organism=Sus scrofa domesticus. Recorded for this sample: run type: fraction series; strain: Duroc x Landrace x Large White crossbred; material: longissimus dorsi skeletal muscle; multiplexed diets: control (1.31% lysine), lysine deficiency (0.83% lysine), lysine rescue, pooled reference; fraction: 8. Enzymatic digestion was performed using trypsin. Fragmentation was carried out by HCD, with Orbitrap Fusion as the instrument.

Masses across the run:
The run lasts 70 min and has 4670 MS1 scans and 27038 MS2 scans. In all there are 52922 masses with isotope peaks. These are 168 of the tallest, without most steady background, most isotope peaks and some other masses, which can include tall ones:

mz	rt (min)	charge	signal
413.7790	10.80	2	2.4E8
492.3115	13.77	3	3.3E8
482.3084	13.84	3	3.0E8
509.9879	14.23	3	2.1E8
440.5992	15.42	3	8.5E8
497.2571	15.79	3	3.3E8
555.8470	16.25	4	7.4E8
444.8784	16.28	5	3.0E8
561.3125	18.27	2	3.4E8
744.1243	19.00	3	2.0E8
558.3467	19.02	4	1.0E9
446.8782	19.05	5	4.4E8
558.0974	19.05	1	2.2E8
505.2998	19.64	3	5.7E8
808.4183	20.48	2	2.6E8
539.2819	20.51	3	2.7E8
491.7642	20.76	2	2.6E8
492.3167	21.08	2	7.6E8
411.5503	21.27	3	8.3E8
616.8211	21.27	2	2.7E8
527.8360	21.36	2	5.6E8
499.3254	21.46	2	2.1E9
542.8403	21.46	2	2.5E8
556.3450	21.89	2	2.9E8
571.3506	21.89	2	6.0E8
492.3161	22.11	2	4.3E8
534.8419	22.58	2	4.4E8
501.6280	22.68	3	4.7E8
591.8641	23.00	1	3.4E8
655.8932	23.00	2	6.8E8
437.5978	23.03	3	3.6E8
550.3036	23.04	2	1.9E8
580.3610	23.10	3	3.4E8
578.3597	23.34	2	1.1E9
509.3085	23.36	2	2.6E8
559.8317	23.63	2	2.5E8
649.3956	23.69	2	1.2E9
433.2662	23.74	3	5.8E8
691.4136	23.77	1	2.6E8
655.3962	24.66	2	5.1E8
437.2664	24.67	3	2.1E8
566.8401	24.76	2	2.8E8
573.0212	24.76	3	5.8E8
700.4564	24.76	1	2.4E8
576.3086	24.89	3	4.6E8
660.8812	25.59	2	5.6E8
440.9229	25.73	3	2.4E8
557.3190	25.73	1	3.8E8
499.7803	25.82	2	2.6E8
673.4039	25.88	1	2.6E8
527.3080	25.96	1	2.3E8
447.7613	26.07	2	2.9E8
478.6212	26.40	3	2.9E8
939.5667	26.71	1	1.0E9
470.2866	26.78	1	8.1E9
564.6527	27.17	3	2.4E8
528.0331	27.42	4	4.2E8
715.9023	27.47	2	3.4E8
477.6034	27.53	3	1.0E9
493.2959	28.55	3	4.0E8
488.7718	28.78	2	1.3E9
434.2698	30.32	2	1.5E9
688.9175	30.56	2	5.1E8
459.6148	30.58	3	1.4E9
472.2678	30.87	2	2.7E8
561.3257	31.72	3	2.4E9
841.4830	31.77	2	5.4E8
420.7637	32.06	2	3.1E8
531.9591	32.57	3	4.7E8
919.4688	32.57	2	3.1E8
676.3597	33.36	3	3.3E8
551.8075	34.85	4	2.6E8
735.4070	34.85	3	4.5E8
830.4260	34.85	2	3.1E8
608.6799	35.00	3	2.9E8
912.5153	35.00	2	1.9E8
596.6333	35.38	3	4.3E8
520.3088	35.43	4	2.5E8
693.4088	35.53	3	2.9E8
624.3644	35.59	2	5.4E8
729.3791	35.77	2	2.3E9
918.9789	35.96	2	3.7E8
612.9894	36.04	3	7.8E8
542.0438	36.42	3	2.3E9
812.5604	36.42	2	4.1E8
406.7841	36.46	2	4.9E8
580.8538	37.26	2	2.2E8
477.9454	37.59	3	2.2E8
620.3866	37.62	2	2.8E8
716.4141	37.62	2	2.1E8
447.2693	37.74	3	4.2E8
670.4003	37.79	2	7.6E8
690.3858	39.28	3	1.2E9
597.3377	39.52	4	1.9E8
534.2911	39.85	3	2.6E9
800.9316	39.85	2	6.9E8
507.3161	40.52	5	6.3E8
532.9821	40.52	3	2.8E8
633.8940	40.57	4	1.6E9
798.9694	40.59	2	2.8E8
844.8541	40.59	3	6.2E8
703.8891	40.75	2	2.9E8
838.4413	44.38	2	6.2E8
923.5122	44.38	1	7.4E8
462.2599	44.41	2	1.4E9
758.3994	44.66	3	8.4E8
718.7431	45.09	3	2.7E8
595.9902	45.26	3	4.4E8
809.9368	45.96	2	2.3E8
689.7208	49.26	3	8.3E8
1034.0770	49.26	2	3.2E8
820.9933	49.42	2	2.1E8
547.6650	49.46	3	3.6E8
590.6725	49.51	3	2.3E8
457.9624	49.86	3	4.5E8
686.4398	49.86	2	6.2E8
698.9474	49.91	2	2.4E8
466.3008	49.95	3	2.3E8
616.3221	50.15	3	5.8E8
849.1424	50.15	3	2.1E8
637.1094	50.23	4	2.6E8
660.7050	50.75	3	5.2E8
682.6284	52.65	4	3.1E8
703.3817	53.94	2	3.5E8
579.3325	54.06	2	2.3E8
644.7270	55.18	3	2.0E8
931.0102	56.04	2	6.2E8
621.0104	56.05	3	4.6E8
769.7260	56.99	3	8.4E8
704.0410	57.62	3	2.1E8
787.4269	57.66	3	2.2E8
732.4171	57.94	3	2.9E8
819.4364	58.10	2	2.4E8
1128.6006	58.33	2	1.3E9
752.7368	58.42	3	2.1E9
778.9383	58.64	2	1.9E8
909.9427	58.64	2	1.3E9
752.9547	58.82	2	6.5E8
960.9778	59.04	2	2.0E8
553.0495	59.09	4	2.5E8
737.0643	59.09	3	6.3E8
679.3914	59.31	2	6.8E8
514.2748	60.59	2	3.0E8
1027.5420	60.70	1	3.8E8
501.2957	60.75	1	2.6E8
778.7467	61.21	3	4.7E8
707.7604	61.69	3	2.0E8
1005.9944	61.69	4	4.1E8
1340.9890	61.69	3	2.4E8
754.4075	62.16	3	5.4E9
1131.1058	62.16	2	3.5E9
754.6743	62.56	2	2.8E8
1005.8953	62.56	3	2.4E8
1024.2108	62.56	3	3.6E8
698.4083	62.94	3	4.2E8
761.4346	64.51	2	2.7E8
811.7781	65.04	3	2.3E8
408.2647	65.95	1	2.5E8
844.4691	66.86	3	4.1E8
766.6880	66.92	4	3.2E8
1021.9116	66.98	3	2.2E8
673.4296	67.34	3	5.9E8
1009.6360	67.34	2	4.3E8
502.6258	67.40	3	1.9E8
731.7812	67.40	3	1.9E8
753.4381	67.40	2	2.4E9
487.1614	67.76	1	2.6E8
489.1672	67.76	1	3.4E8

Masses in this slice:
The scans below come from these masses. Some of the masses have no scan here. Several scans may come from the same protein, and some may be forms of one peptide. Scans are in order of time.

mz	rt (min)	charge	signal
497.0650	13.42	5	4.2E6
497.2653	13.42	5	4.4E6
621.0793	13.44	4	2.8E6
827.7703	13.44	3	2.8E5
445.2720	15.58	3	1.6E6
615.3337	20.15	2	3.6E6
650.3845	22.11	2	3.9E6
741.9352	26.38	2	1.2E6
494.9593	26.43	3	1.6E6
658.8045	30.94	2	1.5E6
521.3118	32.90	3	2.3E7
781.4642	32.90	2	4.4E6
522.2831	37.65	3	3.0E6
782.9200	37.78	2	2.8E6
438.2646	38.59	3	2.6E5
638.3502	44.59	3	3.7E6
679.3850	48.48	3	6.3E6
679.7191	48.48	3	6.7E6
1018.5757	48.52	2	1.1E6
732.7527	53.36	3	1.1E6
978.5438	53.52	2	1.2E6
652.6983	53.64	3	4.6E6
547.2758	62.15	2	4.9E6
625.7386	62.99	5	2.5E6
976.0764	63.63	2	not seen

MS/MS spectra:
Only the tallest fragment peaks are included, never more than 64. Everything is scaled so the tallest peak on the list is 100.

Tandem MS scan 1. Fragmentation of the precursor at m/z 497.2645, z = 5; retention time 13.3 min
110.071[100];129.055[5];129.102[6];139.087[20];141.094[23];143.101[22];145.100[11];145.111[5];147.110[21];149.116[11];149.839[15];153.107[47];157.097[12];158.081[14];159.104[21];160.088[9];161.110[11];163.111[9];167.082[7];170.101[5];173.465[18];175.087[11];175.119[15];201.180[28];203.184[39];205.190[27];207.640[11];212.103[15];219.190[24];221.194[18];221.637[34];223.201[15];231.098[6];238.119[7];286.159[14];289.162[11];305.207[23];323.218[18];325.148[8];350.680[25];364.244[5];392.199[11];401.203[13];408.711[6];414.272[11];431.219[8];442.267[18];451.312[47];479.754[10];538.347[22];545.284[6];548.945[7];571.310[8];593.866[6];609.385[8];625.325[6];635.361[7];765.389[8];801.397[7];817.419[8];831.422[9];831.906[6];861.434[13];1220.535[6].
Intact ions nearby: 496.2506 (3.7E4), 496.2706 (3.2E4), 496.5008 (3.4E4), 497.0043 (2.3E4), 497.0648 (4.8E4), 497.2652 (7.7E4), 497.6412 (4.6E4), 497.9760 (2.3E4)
Assignments: 451.312 (y1); 538.347 (y2); 609.385 (y3); 442.267 (b1); 221.637 (b1²⁺); 571.310 (b2); 286.159 (b2²⁺); 350.680 (b3²⁺); 801.397 (b4); 401.203 (b4²⁺); 831.422 (b12²⁺); 392.199 (b4-H2O²⁺); 765.389 (b11-H2O²⁺); 414.272 (a1); 110.071 (Imm-H)
Match: [iTRAQ8plex]-HEETPGHRPTTNPNASK[iTRAQ8plex] isolated at M+1
Confidence: fair
Not ruled out: [iTRAQ8plex]-HEETPGHRPTTN[Deamidated]PNASK[iTRAQ8plex] - speculative; [iTRAQ8plex]-HEETPGHRPTTNPN[Deamidated]ASK[iTRAQ8plex] - speculative
Deamidation and a 13C precursor both add about 1 Da.

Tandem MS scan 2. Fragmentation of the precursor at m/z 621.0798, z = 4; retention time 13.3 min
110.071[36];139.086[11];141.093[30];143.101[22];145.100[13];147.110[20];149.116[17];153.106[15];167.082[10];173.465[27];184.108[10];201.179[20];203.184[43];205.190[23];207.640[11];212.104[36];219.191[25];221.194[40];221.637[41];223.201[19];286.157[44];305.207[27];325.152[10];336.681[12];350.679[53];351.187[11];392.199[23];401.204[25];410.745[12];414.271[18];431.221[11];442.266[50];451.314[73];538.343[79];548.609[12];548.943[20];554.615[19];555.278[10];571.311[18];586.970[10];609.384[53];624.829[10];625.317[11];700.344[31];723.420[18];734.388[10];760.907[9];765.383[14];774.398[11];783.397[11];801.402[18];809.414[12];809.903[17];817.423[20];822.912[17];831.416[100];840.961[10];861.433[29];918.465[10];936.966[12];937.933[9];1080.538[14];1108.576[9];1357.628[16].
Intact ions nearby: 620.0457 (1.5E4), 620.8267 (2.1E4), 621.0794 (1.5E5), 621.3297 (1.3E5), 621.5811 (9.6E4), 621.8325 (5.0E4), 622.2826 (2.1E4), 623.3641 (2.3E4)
Assignments: 451.314 (y1); 538.343 (y2); 609.384 (y3); 723.420 (y4); 410.745 (y5²⁺); 840.961 (y13²⁺); 442.266 (b1); 221.637 (b1²⁺); 571.311 (b2); 286.157 (b2²⁺); 700.344 (b3); 350.679 (b3²⁺); 801.402 (b4); 401.204 (b4²⁺); 624.829 (b8²⁺); 774.398 (b11²⁺); 831.416 (b12²⁺); 554.615 (b12³⁺); 586.970 (b13³⁺); 936.966 (b14²⁺); 783.397 (b4-H2O); 392.199 (b4-H2O²⁺); 765.383 (b11-H2O²⁺); 822.912 (b12-NH3²⁺); 414.271 (a1); 184.108 (int NP-CO); 212.104 (int NP); 351.187 (int GHR); 110.071 (Imm-H)
Match: [iTRAQ8plex]-HEETPGHRPTTNPNASK[iTRAQ8plex]
Confidence: firm

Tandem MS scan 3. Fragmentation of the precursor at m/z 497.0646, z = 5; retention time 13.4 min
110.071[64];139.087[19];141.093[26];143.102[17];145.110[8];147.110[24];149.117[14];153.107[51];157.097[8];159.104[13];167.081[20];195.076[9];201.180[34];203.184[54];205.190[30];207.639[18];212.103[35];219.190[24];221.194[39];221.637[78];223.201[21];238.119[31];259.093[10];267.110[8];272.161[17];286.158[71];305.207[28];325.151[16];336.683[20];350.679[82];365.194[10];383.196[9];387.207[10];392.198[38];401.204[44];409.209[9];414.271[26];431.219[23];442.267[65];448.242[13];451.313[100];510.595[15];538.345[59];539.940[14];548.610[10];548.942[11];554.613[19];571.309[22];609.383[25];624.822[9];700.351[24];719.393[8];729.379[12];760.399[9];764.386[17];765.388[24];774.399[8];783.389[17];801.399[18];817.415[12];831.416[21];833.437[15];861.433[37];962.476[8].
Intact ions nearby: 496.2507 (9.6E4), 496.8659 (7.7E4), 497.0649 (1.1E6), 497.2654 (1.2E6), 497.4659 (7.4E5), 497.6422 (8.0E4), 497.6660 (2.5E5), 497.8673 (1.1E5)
Same neutral mass as scan 2, in a different charge state and at about the same time. The peaks in common include that scan's b4²⁺, b8²⁺, b11²⁺, b12²⁺, b12³⁺, y1, y2 and y3.
Assignments: 451.313 (y1); 538.345 (y2); 609.383 (y3); 442.267 (b1); 221.637 (b1²⁺); 571.309 (b2); 286.158 (b2²⁺); 700.351 (b3); 350.679 (b3²⁺); 801.399 (b4); 401.204 (b4²⁺); 624.822 (b8²⁺); 774.399 (b11²⁺); 831.416 (b12²⁺); 554.613 (b12³⁺); 783.389 (b4-H2O); 392.198 (b4-H2O²⁺); 765.388 (b11-H2O²⁺); 414.271 (a1); 212.103 (int NP); 259.093 (int EE); 110.071 (Imm-H)
Match: [iTRAQ8plex]-HEETPGHRPTTNPNASK[iTRAQ8plex]
Confidence: firm

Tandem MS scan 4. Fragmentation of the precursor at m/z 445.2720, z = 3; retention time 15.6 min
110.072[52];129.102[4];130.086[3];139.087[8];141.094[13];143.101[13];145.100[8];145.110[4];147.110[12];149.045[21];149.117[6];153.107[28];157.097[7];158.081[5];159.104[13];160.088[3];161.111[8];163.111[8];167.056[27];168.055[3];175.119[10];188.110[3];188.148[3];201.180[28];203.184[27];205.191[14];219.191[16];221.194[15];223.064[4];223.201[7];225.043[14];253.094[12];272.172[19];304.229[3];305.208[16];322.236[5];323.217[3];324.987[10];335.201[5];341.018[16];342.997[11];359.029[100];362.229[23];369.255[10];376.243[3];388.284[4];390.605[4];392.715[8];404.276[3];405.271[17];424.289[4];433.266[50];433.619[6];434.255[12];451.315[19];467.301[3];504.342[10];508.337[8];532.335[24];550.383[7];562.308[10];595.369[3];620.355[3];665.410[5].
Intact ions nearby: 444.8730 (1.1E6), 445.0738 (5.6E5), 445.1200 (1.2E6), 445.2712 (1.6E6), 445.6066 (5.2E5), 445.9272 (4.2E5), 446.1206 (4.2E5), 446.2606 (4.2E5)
Assignments: 451.315 (y1); 550.383 (y2); 665.410 (y3); 362.229 (b1); 433.266 (b2); 532.335 (b3); 335.201 (b4²⁺); 392.715 (b5²⁺); 405.271 (a2); 504.342 (a3); 110.072 (Imm-H); 305.208 (cleaved tag)
Match: [iTRAQ8plex]-GAVHDVK[iTRAQ8plex]
Confidence: firm

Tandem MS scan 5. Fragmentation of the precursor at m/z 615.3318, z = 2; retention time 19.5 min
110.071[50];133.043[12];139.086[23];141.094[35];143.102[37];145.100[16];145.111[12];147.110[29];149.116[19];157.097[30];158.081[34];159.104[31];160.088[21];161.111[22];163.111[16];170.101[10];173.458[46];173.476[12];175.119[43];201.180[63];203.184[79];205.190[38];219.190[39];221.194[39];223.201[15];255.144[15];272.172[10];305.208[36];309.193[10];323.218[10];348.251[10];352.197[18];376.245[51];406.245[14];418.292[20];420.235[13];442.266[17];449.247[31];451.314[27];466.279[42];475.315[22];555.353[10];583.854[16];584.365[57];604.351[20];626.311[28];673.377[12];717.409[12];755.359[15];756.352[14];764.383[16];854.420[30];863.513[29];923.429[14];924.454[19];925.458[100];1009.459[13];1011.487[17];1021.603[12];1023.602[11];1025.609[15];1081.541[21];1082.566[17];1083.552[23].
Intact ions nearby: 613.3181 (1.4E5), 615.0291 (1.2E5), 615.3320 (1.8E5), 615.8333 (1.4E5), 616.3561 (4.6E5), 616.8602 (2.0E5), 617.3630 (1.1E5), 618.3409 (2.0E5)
Assignments: 175.119 (y1); 272.172 (y2); 466.279 (y4); 626.311 (y5); 755.359 (y6); 854.420 (y7); 376.245 (b1); 475.315 (b2); 604.351 (b3); 764.383 (b4); 255.144 (y2-NH3); 352.197 (y3-NH3); 449.247 (y4-NH3); 348.251 (a1); 133.043 (Imm-C(cam))
Match: [iTRAQ8plex]-AVEC[Carbamidomethyl]PPPR
Confidence: firm

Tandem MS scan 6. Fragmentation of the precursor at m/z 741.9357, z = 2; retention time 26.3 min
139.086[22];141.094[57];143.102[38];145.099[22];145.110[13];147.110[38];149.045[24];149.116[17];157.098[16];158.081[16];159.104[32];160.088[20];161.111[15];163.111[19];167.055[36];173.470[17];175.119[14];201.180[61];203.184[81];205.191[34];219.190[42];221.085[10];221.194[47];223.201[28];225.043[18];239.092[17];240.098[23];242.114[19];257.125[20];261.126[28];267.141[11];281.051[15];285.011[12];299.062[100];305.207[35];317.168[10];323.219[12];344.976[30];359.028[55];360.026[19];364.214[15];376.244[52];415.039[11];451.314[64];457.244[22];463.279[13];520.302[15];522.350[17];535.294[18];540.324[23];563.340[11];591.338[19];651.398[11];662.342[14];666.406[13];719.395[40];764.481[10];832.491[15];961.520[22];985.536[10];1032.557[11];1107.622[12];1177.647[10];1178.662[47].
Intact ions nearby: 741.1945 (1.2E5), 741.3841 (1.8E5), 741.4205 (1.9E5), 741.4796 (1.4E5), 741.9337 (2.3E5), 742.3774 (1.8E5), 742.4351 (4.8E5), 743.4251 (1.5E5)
Assignments: 451.314 (y1); 522.350 (y2); 651.398 (y3); 764.481 (y4); 1107.622 (y8); 376.244 (b1); 463.279 (b2); 520.302 (b3); 591.338 (b4); 719.395 (b5); 832.491 (b6); 961.520 (b7); 1032.557 (b8); 563.340 (a4)
Match: [iTRAQ8plex]-ASGAQLEAK[iTRAQ8plex]
Confidence: firm

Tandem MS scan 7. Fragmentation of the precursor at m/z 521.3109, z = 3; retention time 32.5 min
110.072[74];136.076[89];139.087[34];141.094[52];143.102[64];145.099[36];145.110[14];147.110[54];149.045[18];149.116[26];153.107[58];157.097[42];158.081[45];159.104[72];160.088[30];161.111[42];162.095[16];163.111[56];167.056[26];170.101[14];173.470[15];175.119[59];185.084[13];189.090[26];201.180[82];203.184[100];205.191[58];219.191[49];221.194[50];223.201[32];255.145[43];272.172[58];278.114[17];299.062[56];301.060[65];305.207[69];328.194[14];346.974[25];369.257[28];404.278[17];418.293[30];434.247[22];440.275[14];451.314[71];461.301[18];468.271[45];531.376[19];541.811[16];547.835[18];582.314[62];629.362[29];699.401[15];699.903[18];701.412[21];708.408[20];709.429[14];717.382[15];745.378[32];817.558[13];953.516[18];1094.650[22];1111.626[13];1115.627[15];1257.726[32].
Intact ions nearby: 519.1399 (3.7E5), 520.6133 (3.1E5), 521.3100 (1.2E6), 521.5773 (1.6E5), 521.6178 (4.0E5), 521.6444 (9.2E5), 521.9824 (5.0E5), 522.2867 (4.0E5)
Assignments: 175.119 (y1); 272.172 (y2); 817.558 (y4); 1094.650 (y6); 547.835 (y6²⁺); 468.271 (b1); 582.314 (b2); 745.378 (b3); 255.145 (y2-NH3); 440.275 (a1); 717.382 (a3); 136.076 (Imm-Y)
Match: [iTRAQ8plex]-YNYLK[iTRAQ8plex]PR
Confidence: firm

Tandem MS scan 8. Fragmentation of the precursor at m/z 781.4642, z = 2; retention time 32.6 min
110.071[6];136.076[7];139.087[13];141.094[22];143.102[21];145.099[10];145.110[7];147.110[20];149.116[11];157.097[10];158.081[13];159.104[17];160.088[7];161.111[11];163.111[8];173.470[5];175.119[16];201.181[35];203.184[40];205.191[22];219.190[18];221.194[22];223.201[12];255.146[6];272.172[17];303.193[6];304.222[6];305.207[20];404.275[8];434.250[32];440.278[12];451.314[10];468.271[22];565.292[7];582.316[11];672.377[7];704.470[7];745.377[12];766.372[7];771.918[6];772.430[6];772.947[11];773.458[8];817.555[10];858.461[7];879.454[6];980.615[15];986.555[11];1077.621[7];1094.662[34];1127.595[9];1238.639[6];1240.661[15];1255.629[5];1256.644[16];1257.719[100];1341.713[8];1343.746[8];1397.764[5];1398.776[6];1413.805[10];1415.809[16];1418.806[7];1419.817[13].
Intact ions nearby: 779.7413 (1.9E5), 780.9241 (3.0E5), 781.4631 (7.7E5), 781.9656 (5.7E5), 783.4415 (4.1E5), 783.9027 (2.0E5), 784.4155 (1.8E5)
Same neutral mass as scan 7, at another charge and at about the same time. The peaks in common include scan 7's b1, b2, b3, y1, y2, y4 and y6.
Assignments: 175.119 (y1); 272.172 (y2); 704.470 (y3); 817.555 (y4); 980.615 (y5); 1094.662 (y6); 468.271 (b1); 582.316 (b2); 745.377 (b3); 858.461 (b4); 255.146 (y2-NH3); 1077.621 (y6-NH3); 565.292 (b2-NH3); 440.278 (a1); 772.947 (parent-NH3²⁺); 136.076 (Imm-Y)
Match: [iTRAQ8plex]-YNYLK[iTRAQ8plex]PR
Confidence: firm

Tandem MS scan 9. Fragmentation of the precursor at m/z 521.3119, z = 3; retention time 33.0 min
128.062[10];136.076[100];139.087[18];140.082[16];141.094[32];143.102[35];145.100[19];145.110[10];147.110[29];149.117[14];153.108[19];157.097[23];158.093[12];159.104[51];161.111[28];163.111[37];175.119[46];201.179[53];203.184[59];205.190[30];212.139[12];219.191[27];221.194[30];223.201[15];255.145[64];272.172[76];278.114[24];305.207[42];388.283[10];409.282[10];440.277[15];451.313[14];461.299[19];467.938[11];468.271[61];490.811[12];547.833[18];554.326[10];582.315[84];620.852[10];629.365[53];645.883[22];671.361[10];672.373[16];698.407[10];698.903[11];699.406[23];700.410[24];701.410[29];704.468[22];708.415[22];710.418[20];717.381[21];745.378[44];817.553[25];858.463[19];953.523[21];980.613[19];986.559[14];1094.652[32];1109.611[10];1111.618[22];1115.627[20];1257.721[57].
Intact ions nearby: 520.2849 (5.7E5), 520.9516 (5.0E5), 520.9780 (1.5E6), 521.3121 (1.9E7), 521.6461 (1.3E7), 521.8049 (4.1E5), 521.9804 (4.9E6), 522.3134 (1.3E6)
The same neutral mass as scan 8, in a different charge state and at about the same time. Recurring here: scan 8's b3, b4, y1, y2, y3, y4, y5 and y6.
Assignments: 175.119 (y1); 272.172 (y2); 704.468 (y3); 817.553 (y4); 409.282 (y4²⁺); 980.613 (y5); 490.811 (y5²⁺); 1094.652 (y6); 547.833 (y6²⁺); 468.271 (b1); 582.315 (b2); 745.378 (b3); 858.463 (b4); 645.883 (b5²⁺); 158.093 (y1-NH3); 255.145 (y2-NH3); 440.277 (a1); 554.326 (a2); 717.381 (a3); 278.114 (int NY); 136.076 (Imm-Y)
Match: [iTRAQ8plex]-YNYLK[iTRAQ8plex]PR
Confidence: firm

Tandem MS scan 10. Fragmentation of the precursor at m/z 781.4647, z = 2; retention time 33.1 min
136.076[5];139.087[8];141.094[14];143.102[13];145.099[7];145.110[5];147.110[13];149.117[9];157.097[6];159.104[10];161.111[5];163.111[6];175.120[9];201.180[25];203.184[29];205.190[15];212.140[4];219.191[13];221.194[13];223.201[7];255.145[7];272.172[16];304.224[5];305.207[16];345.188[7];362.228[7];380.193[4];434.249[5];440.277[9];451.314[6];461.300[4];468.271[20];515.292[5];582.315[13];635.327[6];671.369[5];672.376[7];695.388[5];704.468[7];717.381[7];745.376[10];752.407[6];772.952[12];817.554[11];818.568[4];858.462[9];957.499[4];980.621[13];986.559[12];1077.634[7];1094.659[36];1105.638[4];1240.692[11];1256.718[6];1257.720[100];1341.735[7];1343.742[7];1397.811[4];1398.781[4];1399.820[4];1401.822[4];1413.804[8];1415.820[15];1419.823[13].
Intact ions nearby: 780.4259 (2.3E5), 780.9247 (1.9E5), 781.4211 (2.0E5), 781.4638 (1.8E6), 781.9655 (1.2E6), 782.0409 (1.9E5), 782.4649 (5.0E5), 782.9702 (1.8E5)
The same neutral mass as scan 9, in a different charge state and at about the same time. Shared peaks include that scan's b3, b4, y1, y2, y3, y4, y5 and y6.
Assignments: 175.120 (y1); 272.172 (y2); 704.468 (y3); 817.554 (y4); 980.621 (y5); 1094.659 (y6); 468.271 (b1); 582.315 (b2); 745.376 (b3); 858.462 (b4); 255.145 (y2-NH3); 1077.634 (y6-NH3); 440.277 (a1); 717.381 (a3); 772.952 (parent-NH3²⁺); 136.076 (Imm-Y)
Match: [iTRAQ8plex]-YNYLK[iTRAQ8plex]PR
Confidence: firm

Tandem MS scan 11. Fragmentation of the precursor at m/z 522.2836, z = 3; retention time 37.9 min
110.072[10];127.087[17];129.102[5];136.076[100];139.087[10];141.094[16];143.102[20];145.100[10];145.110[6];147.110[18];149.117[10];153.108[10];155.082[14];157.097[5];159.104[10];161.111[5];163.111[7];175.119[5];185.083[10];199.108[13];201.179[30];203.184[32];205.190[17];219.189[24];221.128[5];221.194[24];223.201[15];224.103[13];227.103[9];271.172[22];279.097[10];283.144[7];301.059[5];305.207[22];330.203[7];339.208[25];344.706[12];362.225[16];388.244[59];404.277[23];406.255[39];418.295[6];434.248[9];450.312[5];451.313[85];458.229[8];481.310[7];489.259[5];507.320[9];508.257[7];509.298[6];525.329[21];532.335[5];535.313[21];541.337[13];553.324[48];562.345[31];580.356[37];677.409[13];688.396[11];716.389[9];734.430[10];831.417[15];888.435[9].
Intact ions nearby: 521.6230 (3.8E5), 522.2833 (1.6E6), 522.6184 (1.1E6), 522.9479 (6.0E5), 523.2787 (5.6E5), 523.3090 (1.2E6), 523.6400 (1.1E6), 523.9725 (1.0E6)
Assignments: 451.313 (y1); 580.356 (y2); 677.409 (y3); 339.208 (y3²⁺); 734.430 (y4); 406.255 (b1); 553.324 (b2); 716.389 (b3); 831.417 (b4); 888.435 (b5); 562.345 (y2-H2O); 330.203 (y3-H2O²⁺); 535.313 (b2-H2O); 525.329 (a2); 688.396 (a3); 127.087 (int GP-CO); 155.082 (int GP); 199.108 (int PE-CO); 227.103 (int PE); 279.097 (int YD); 136.076 (Imm-Y)
Match: [iTRAQ8plex]-TFYDGPEK[iTRAQ8plex]
Confidence: firm

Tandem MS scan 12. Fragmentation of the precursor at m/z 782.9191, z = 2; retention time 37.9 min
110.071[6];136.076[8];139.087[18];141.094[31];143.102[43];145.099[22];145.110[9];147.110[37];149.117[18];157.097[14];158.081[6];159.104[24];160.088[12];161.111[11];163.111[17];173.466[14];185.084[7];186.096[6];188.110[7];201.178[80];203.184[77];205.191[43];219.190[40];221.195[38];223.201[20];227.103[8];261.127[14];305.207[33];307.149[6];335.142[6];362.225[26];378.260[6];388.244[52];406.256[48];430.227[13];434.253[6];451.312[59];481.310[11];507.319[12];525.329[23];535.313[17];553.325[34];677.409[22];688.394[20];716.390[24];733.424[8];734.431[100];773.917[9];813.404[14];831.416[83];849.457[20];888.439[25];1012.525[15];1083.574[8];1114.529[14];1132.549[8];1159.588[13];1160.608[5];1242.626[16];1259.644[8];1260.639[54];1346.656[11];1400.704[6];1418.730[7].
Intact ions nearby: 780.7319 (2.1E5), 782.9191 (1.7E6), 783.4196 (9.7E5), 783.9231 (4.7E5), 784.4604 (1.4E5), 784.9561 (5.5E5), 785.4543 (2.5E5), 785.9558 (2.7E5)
The same neutral mass as scan 11, at another charge and at about the same time. Shared peaks include scan 11's b1, b2, b3, b4, b5, y1, y3 and y4.
Assignments: 451.312 (y1); 677.409 (y3); 734.431 (y4); 849.457 (y5); 1012.525 (y6); 1159.588 (y7); 406.256 (b1); 553.325 (b2); 716.390 (b3); 831.416 (b4); 888.439 (b5); 1114.529 (b7); 535.313 (b2-H2O); 813.404 (b4-H2O); 378.260 (a1); 525.329 (a2); 688.394 (a3); 773.917 (parent-H2O²⁺); 136.076 (Imm-Y)
Match: [iTRAQ8plex]-TFYDGPEK[iTRAQ8plex]
Confidence: firm

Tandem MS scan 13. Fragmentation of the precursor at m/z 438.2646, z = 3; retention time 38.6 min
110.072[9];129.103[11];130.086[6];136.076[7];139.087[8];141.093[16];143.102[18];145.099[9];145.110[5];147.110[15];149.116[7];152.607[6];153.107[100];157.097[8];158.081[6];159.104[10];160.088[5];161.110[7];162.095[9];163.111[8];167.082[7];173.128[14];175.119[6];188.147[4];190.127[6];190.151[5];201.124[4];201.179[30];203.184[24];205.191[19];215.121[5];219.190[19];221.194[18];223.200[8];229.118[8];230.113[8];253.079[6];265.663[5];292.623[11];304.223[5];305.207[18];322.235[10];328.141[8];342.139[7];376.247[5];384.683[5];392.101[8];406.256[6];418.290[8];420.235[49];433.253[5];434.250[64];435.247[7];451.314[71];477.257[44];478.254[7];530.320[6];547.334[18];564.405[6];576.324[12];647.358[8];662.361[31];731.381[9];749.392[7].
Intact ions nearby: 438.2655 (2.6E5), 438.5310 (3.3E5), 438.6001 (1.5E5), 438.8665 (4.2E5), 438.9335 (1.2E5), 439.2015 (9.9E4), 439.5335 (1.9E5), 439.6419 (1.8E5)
Assignments: no assignments
Match: none found

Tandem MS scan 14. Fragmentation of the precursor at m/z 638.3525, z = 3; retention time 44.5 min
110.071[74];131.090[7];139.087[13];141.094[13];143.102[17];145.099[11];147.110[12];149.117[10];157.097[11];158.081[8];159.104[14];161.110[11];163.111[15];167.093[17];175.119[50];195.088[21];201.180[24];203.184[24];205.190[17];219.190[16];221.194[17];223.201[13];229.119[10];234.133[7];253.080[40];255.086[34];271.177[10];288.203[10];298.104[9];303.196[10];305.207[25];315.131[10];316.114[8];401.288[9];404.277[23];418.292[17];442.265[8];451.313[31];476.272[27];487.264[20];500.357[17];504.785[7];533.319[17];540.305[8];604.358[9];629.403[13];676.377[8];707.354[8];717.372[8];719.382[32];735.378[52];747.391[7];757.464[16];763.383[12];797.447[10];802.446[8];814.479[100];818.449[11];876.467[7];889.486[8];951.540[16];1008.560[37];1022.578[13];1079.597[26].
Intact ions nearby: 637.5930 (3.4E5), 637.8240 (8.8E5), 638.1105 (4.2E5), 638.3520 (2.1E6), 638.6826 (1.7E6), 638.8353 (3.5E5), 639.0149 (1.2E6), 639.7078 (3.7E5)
Assignments: 451.313 (y1); 951.540 (y6); 1008.560 (y7); 504.785 (y7²⁺); 1079.597 (y8); 540.305 (y8²⁺); 719.382 (y12²⁺); 476.272 (b3); 305.207 (cleaved tag)
Match: [iTRAQ8plex]-GGGFPGGAGASERGK[iTRAQ8plex]
Confidence: tentative

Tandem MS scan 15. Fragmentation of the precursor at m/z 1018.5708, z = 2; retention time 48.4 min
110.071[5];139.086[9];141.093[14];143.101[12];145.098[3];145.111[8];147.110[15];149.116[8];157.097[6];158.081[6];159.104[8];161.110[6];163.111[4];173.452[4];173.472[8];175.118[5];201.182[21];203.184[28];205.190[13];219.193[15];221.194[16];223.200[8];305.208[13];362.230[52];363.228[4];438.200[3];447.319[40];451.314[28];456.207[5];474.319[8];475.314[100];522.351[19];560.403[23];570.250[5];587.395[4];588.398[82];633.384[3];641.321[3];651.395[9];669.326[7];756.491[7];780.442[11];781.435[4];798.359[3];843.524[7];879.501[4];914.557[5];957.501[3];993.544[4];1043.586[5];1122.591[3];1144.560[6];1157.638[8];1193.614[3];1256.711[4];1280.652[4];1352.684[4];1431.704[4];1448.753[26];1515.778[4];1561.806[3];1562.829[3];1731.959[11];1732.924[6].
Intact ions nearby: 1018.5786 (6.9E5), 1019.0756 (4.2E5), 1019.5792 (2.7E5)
Assignments: 451.314 (y1); 522.351 (y2); 651.395 (y3); 780.442 (y4); 879.501 (y5); 993.544 (y6); 1122.591 (y7); 1193.614 (y8); 1280.652 (y9); 1448.753 (y11); 1561.806 (y12); 362.230 (b1); 475.314 (b2); 588.398 (b3); 756.491 (b5); 843.524 (b6); 914.557 (b7); 1043.586 (b8); 1157.638 (b9); 1256.711 (b10); 633.384 (y3-H2O); 1431.704 (y11-NH3); 447.319 (a2); 560.403 (a3); 456.207 (int PASAE); 570.250 (int PASAEN); 305.208 (cleaved tag)
Match: [iTRAQ8plex]-GLLPASAENVEEAK[iTRAQ8plex]
Confidence: firm

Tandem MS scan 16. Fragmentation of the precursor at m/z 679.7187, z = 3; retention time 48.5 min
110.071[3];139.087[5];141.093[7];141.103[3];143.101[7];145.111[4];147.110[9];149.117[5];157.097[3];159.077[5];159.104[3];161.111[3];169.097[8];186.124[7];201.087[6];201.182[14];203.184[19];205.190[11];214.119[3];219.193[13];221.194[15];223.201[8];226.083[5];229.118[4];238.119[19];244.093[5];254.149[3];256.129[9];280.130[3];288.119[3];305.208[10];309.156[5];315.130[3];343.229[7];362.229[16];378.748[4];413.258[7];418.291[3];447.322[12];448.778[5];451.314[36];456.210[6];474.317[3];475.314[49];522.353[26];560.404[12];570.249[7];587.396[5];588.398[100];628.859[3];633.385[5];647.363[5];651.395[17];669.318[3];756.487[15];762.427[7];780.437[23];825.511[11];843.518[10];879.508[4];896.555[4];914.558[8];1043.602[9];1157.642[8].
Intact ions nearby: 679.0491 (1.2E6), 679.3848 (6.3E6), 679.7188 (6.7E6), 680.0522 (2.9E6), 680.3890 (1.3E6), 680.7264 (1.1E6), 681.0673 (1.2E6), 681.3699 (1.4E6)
Assignments: 451.314 (y1); 522.353 (y2); 651.395 (y3); 780.437 (y4); 879.508 (y5); 362.229 (b1); 475.314 (b2); 588.398 (b3); 756.487 (b5); 843.518 (b6); 914.558 (b7); 1043.602 (b8); 1157.642 (b9); 633.385 (y3-H2O); 762.427 (y4-H2O); 825.511 (b6-H2O); 896.555 (b7-H2O); 447.322 (a2); 560.404 (a3); 141.103 (int PA-CO); 159.077 (int AS); 169.097 (int PA); 186.124 (int NV-CO); 201.087 (int AE); 214.119 (int NV); 226.083 (int EN-H2O); 229.118 (int VE); 238.119 (int PAS-H2O); 244.093 (int EN); 256.129 (int PAS); 288.119 (int SAE); 315.130 (int AEN); 456.210 (int PASAE); 570.249 (int PASAEN)
Match: [iTRAQ8plex]-GLLPASAENVEEAK[iTRAQ8plex] isolated at M+1
Confidence: firm

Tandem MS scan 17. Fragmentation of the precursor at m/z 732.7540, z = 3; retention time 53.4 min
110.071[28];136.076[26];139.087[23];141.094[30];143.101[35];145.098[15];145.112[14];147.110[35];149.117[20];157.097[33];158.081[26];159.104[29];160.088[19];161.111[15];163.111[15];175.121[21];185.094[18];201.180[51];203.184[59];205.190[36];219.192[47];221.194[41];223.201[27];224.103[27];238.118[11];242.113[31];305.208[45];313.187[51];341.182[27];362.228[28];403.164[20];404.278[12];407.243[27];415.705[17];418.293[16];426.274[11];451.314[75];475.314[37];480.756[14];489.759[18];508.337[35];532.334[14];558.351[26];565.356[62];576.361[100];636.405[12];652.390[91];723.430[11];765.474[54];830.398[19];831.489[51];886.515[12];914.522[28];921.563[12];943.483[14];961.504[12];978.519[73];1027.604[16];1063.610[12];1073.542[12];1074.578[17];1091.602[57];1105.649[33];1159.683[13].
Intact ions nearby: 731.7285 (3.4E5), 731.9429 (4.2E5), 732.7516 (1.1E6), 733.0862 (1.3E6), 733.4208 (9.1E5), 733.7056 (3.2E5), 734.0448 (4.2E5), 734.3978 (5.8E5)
Assignments: 451.314 (y1); 508.337 (y2); 565.356 (y3); 652.390 (y4); 765.474 (y5); 921.563 (y7); 1105.649 (y9); 362.228 (b1); 475.314 (b2); 576.361 (b3); 831.489 (b6); 978.519 (b7); 1091.602 (b8); 558.351 (b3-H2O); 914.522 (b7-CH4SO); 1027.604 (b8-CH4SO); 1063.610 (a8); 224.103 (int PSG-H2O); 242.113 (int PSG); 341.182 (int PSGV); 403.164 (int PTGM[Oxidation])
Match: [iTRAQ8plex]-GLTPTGM[Oxidation]LPSGVLSGGK[iTRAQ8plex]
Confidence: firm

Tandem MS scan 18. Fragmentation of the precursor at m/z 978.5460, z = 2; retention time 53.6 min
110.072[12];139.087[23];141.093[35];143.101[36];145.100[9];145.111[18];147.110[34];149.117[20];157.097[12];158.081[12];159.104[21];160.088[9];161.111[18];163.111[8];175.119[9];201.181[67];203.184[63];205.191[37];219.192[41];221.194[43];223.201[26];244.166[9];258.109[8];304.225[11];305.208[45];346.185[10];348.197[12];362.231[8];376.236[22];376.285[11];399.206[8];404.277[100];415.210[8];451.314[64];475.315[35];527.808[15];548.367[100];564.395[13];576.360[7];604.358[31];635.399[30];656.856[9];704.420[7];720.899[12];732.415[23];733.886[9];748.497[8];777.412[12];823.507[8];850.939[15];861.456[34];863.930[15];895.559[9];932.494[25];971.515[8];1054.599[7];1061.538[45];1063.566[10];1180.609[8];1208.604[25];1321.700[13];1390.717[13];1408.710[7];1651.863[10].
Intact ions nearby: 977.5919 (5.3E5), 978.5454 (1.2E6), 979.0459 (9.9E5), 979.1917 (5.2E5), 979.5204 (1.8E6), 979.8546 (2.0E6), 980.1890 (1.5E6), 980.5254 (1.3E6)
Assignments: 451.314 (y1); 548.367 (y2); 635.399 (y3); 895.559 (y5); 404.277 (b1); 475.315 (b2); 604.358 (b3); 732.415 (b4); 861.456 (b5); 932.494 (b6); 1061.538 (b7); 1208.604 (b8); 1321.700 (b9); 1408.710 (b10); 1390.717 (b10-H2O); 376.285 (a1); 576.360 (a3); 704.420 (a4); 1180.609 (a8); 258.109 (int EQ)
Match: [iTRAQ8plex]-VAEQEAEFLSPK[iTRAQ8plex]
Confidence: firm

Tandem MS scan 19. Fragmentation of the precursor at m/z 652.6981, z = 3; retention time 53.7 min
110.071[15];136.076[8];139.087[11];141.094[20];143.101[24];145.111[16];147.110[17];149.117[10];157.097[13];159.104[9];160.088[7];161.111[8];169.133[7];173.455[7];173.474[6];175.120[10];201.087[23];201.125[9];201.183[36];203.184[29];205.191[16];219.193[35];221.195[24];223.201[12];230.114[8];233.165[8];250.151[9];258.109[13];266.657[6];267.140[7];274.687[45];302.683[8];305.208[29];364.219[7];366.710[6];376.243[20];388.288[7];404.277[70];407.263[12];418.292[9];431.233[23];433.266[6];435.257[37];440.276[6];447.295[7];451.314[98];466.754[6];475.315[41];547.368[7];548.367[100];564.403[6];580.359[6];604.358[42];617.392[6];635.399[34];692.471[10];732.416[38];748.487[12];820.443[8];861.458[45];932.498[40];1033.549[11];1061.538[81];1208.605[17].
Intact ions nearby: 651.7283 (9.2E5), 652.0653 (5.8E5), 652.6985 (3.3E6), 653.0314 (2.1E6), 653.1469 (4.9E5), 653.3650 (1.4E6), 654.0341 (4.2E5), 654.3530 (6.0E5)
The same neutral mass as scan 18, in a different charge state and at about the same time. The peaks in common include scan 18's b4, b5, b6, b7, b8, y1, y2 and y3.
Assignments: 451.314 (y1); 548.367 (y2); 274.687 (y2²⁺); 635.399 (y3); 748.487 (y4); 404.277 (b1); 475.315 (b2); 604.358 (b3); 732.416 (b4); 861.458 (b5); 932.498 (b6); 1061.538 (b7); 1208.605 (b8); 617.392 (y3-H2O); 201.087 (int AE); 201.125 (int LS); 230.114 (int EQ-CO); 258.109 (int EQ); 305.208 (cleaved tag)
Match: [iTRAQ8plex]-VAEQEAEFLSPK[iTRAQ8plex]
Confidence: firm

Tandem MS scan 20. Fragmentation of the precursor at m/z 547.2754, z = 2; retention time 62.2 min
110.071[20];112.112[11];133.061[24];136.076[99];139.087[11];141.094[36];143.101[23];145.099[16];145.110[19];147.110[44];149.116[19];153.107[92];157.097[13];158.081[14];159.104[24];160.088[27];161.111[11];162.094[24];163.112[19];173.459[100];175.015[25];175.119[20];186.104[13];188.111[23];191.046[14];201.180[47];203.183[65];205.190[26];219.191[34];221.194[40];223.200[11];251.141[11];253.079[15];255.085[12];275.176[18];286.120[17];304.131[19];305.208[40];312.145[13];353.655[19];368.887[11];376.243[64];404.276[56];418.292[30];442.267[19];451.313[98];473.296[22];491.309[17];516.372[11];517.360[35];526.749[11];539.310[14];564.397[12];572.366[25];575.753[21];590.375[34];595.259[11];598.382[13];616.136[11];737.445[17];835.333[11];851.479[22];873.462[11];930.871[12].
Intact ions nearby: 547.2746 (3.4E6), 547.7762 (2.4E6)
Assignments: no assignments
Match: no peptide assigned

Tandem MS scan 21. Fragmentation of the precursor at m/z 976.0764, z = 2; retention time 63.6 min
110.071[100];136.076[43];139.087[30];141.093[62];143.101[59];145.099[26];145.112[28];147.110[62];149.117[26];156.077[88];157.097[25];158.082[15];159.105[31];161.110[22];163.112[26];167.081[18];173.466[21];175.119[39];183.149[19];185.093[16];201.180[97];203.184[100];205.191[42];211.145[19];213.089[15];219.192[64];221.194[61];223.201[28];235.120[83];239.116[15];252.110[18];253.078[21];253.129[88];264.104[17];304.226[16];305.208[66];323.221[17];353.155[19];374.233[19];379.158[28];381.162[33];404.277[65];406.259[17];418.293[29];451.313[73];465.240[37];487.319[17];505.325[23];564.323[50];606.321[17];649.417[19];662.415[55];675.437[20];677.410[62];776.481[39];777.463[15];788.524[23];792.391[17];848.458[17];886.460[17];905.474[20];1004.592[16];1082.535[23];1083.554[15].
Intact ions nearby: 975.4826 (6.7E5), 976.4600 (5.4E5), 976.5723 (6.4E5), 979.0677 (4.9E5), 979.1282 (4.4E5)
Assignments: 451.313 (y1); 662.415 (y4); 404.277 (b1); 505.325 (b2); 675.437 (b4); 788.524 (b5); 487.319 (b2-H2O)
Match: [iTRAQ8plex]-VTIGLLSWDGPGK[iTRAQ8plex]
Confidence: good

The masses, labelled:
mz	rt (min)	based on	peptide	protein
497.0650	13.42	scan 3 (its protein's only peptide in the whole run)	[iTRAQ8plex]-HEETPGHRPTTNPNASK[iTRAQ8plex]	CSRP1 (rests on one peptide)
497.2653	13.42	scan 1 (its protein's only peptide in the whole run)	[iTRAQ8plex]-HEETPGHRPTTNPNASK[iTRAQ8plex] isolated at M+1 (uncertain)	CSRP1 (rests on one peptide)
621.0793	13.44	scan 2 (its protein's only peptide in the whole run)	[iTRAQ8plex]-HEETPGHRPTTNPNASK[iTRAQ8plex]	CSRP1 (rests on one peptide)
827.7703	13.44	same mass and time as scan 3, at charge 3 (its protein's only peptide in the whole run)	[iTRAQ8plex]-HEETPGHRPTTNPNASK[iTRAQ8plex]	CSRP1 (rests on one peptide)
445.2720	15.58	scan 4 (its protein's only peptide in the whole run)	[iTRAQ8plex]-GAVHDVK[iTRAQ8plex]	DCD of Homo sapiens, a contaminant (rests on one peptide)
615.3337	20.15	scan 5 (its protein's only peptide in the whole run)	[iTRAQ8plex]-AVEC[Carbamidomethyl]PPPR	KARS1 (rests on one peptide)
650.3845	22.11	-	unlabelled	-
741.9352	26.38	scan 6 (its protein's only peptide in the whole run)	[iTRAQ8plex]-ASGAQLEAK[iTRAQ8plex]	TMEM109 (rests on one peptide)
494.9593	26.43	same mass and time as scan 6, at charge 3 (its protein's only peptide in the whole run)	[iTRAQ8plex]-ASGAQLEAK[iTRAQ8plex]	TMEM109 (rests on one peptide)
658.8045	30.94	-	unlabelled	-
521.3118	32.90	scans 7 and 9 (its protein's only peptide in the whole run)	[iTRAQ8plex]-YNYLK[iTRAQ8plex]PR	ATP5ME (rests on one peptide)
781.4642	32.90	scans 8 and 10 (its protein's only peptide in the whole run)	[iTRAQ8plex]-YNYLK[iTRAQ8plex]PR	ATP5ME (rests on one peptide)
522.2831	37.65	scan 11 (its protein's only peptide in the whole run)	[iTRAQ8plex]-TFYDGPEK[iTRAQ8plex]	NDUFB5 (rests on one peptide)
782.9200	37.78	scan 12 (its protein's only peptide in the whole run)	[iTRAQ8plex]-TFYDGPEK[iTRAQ8plex]	NDUFB5 (rests on one peptide)
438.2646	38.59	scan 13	unlabelled	-
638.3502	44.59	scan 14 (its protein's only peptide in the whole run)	[iTRAQ8plex]-GGGFPGGAGASERGK[iTRAQ8plex] (only a guess)	Frizzled-1 (A0A480LFA1), if the peptide is right (rests on one peptide)
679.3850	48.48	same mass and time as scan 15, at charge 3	[iTRAQ8plex]-GLLPASAENVEEAK[iTRAQ8plex]	Inter-alpha-trypsin inhibitor heavy chain 4 (A0A8D1VGB0)
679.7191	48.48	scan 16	[iTRAQ8plex]-GLLPASAENVEEAK[iTRAQ8plex] isolated at M+1	Inter-alpha-trypsin inhibitor heavy chain 4 (A0A8D1VGB0)
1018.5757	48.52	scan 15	[iTRAQ8plex]-GLLPASAENVEEAK[iTRAQ8plex]	Inter-alpha-trypsin inhibitor heavy chain 4 (A0A8D1VGB0)
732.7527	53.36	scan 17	[iTRAQ8plex]-GLTPTGM[Oxidation]LPSGVLSGGK[iTRAQ8plex]	PPP3CA
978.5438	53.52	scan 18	[iTRAQ8plex]-VAEQEAEFLSPK[iTRAQ8plex]	Inter-alpha-trypsin inhibitor heavy chain 4 (A0A8D1VGB0)
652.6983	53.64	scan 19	[iTRAQ8plex]-VAEQEAEFLSPK[iTRAQ8plex]	Inter-alpha-trypsin inhibitor heavy chain 4 (A0A8D1VGB0)
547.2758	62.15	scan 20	unlabelled	-
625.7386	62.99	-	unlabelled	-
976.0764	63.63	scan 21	[iTRAQ8plex]-VTIGLLSWDGPGK[iTRAQ8plex]	Inter-alpha-trypsin inhibitor heavy chain 4 (A0A8D1VGB0)

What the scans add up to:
- Scans 15, 16, 18, 19 and 21: 3 peptides of Inter-alpha-trypsin inhibitor heavy chain 4 (A0A8D1VGB0). These scans cover residues 402-415, 603-614 and 889-901 of its 976 residues.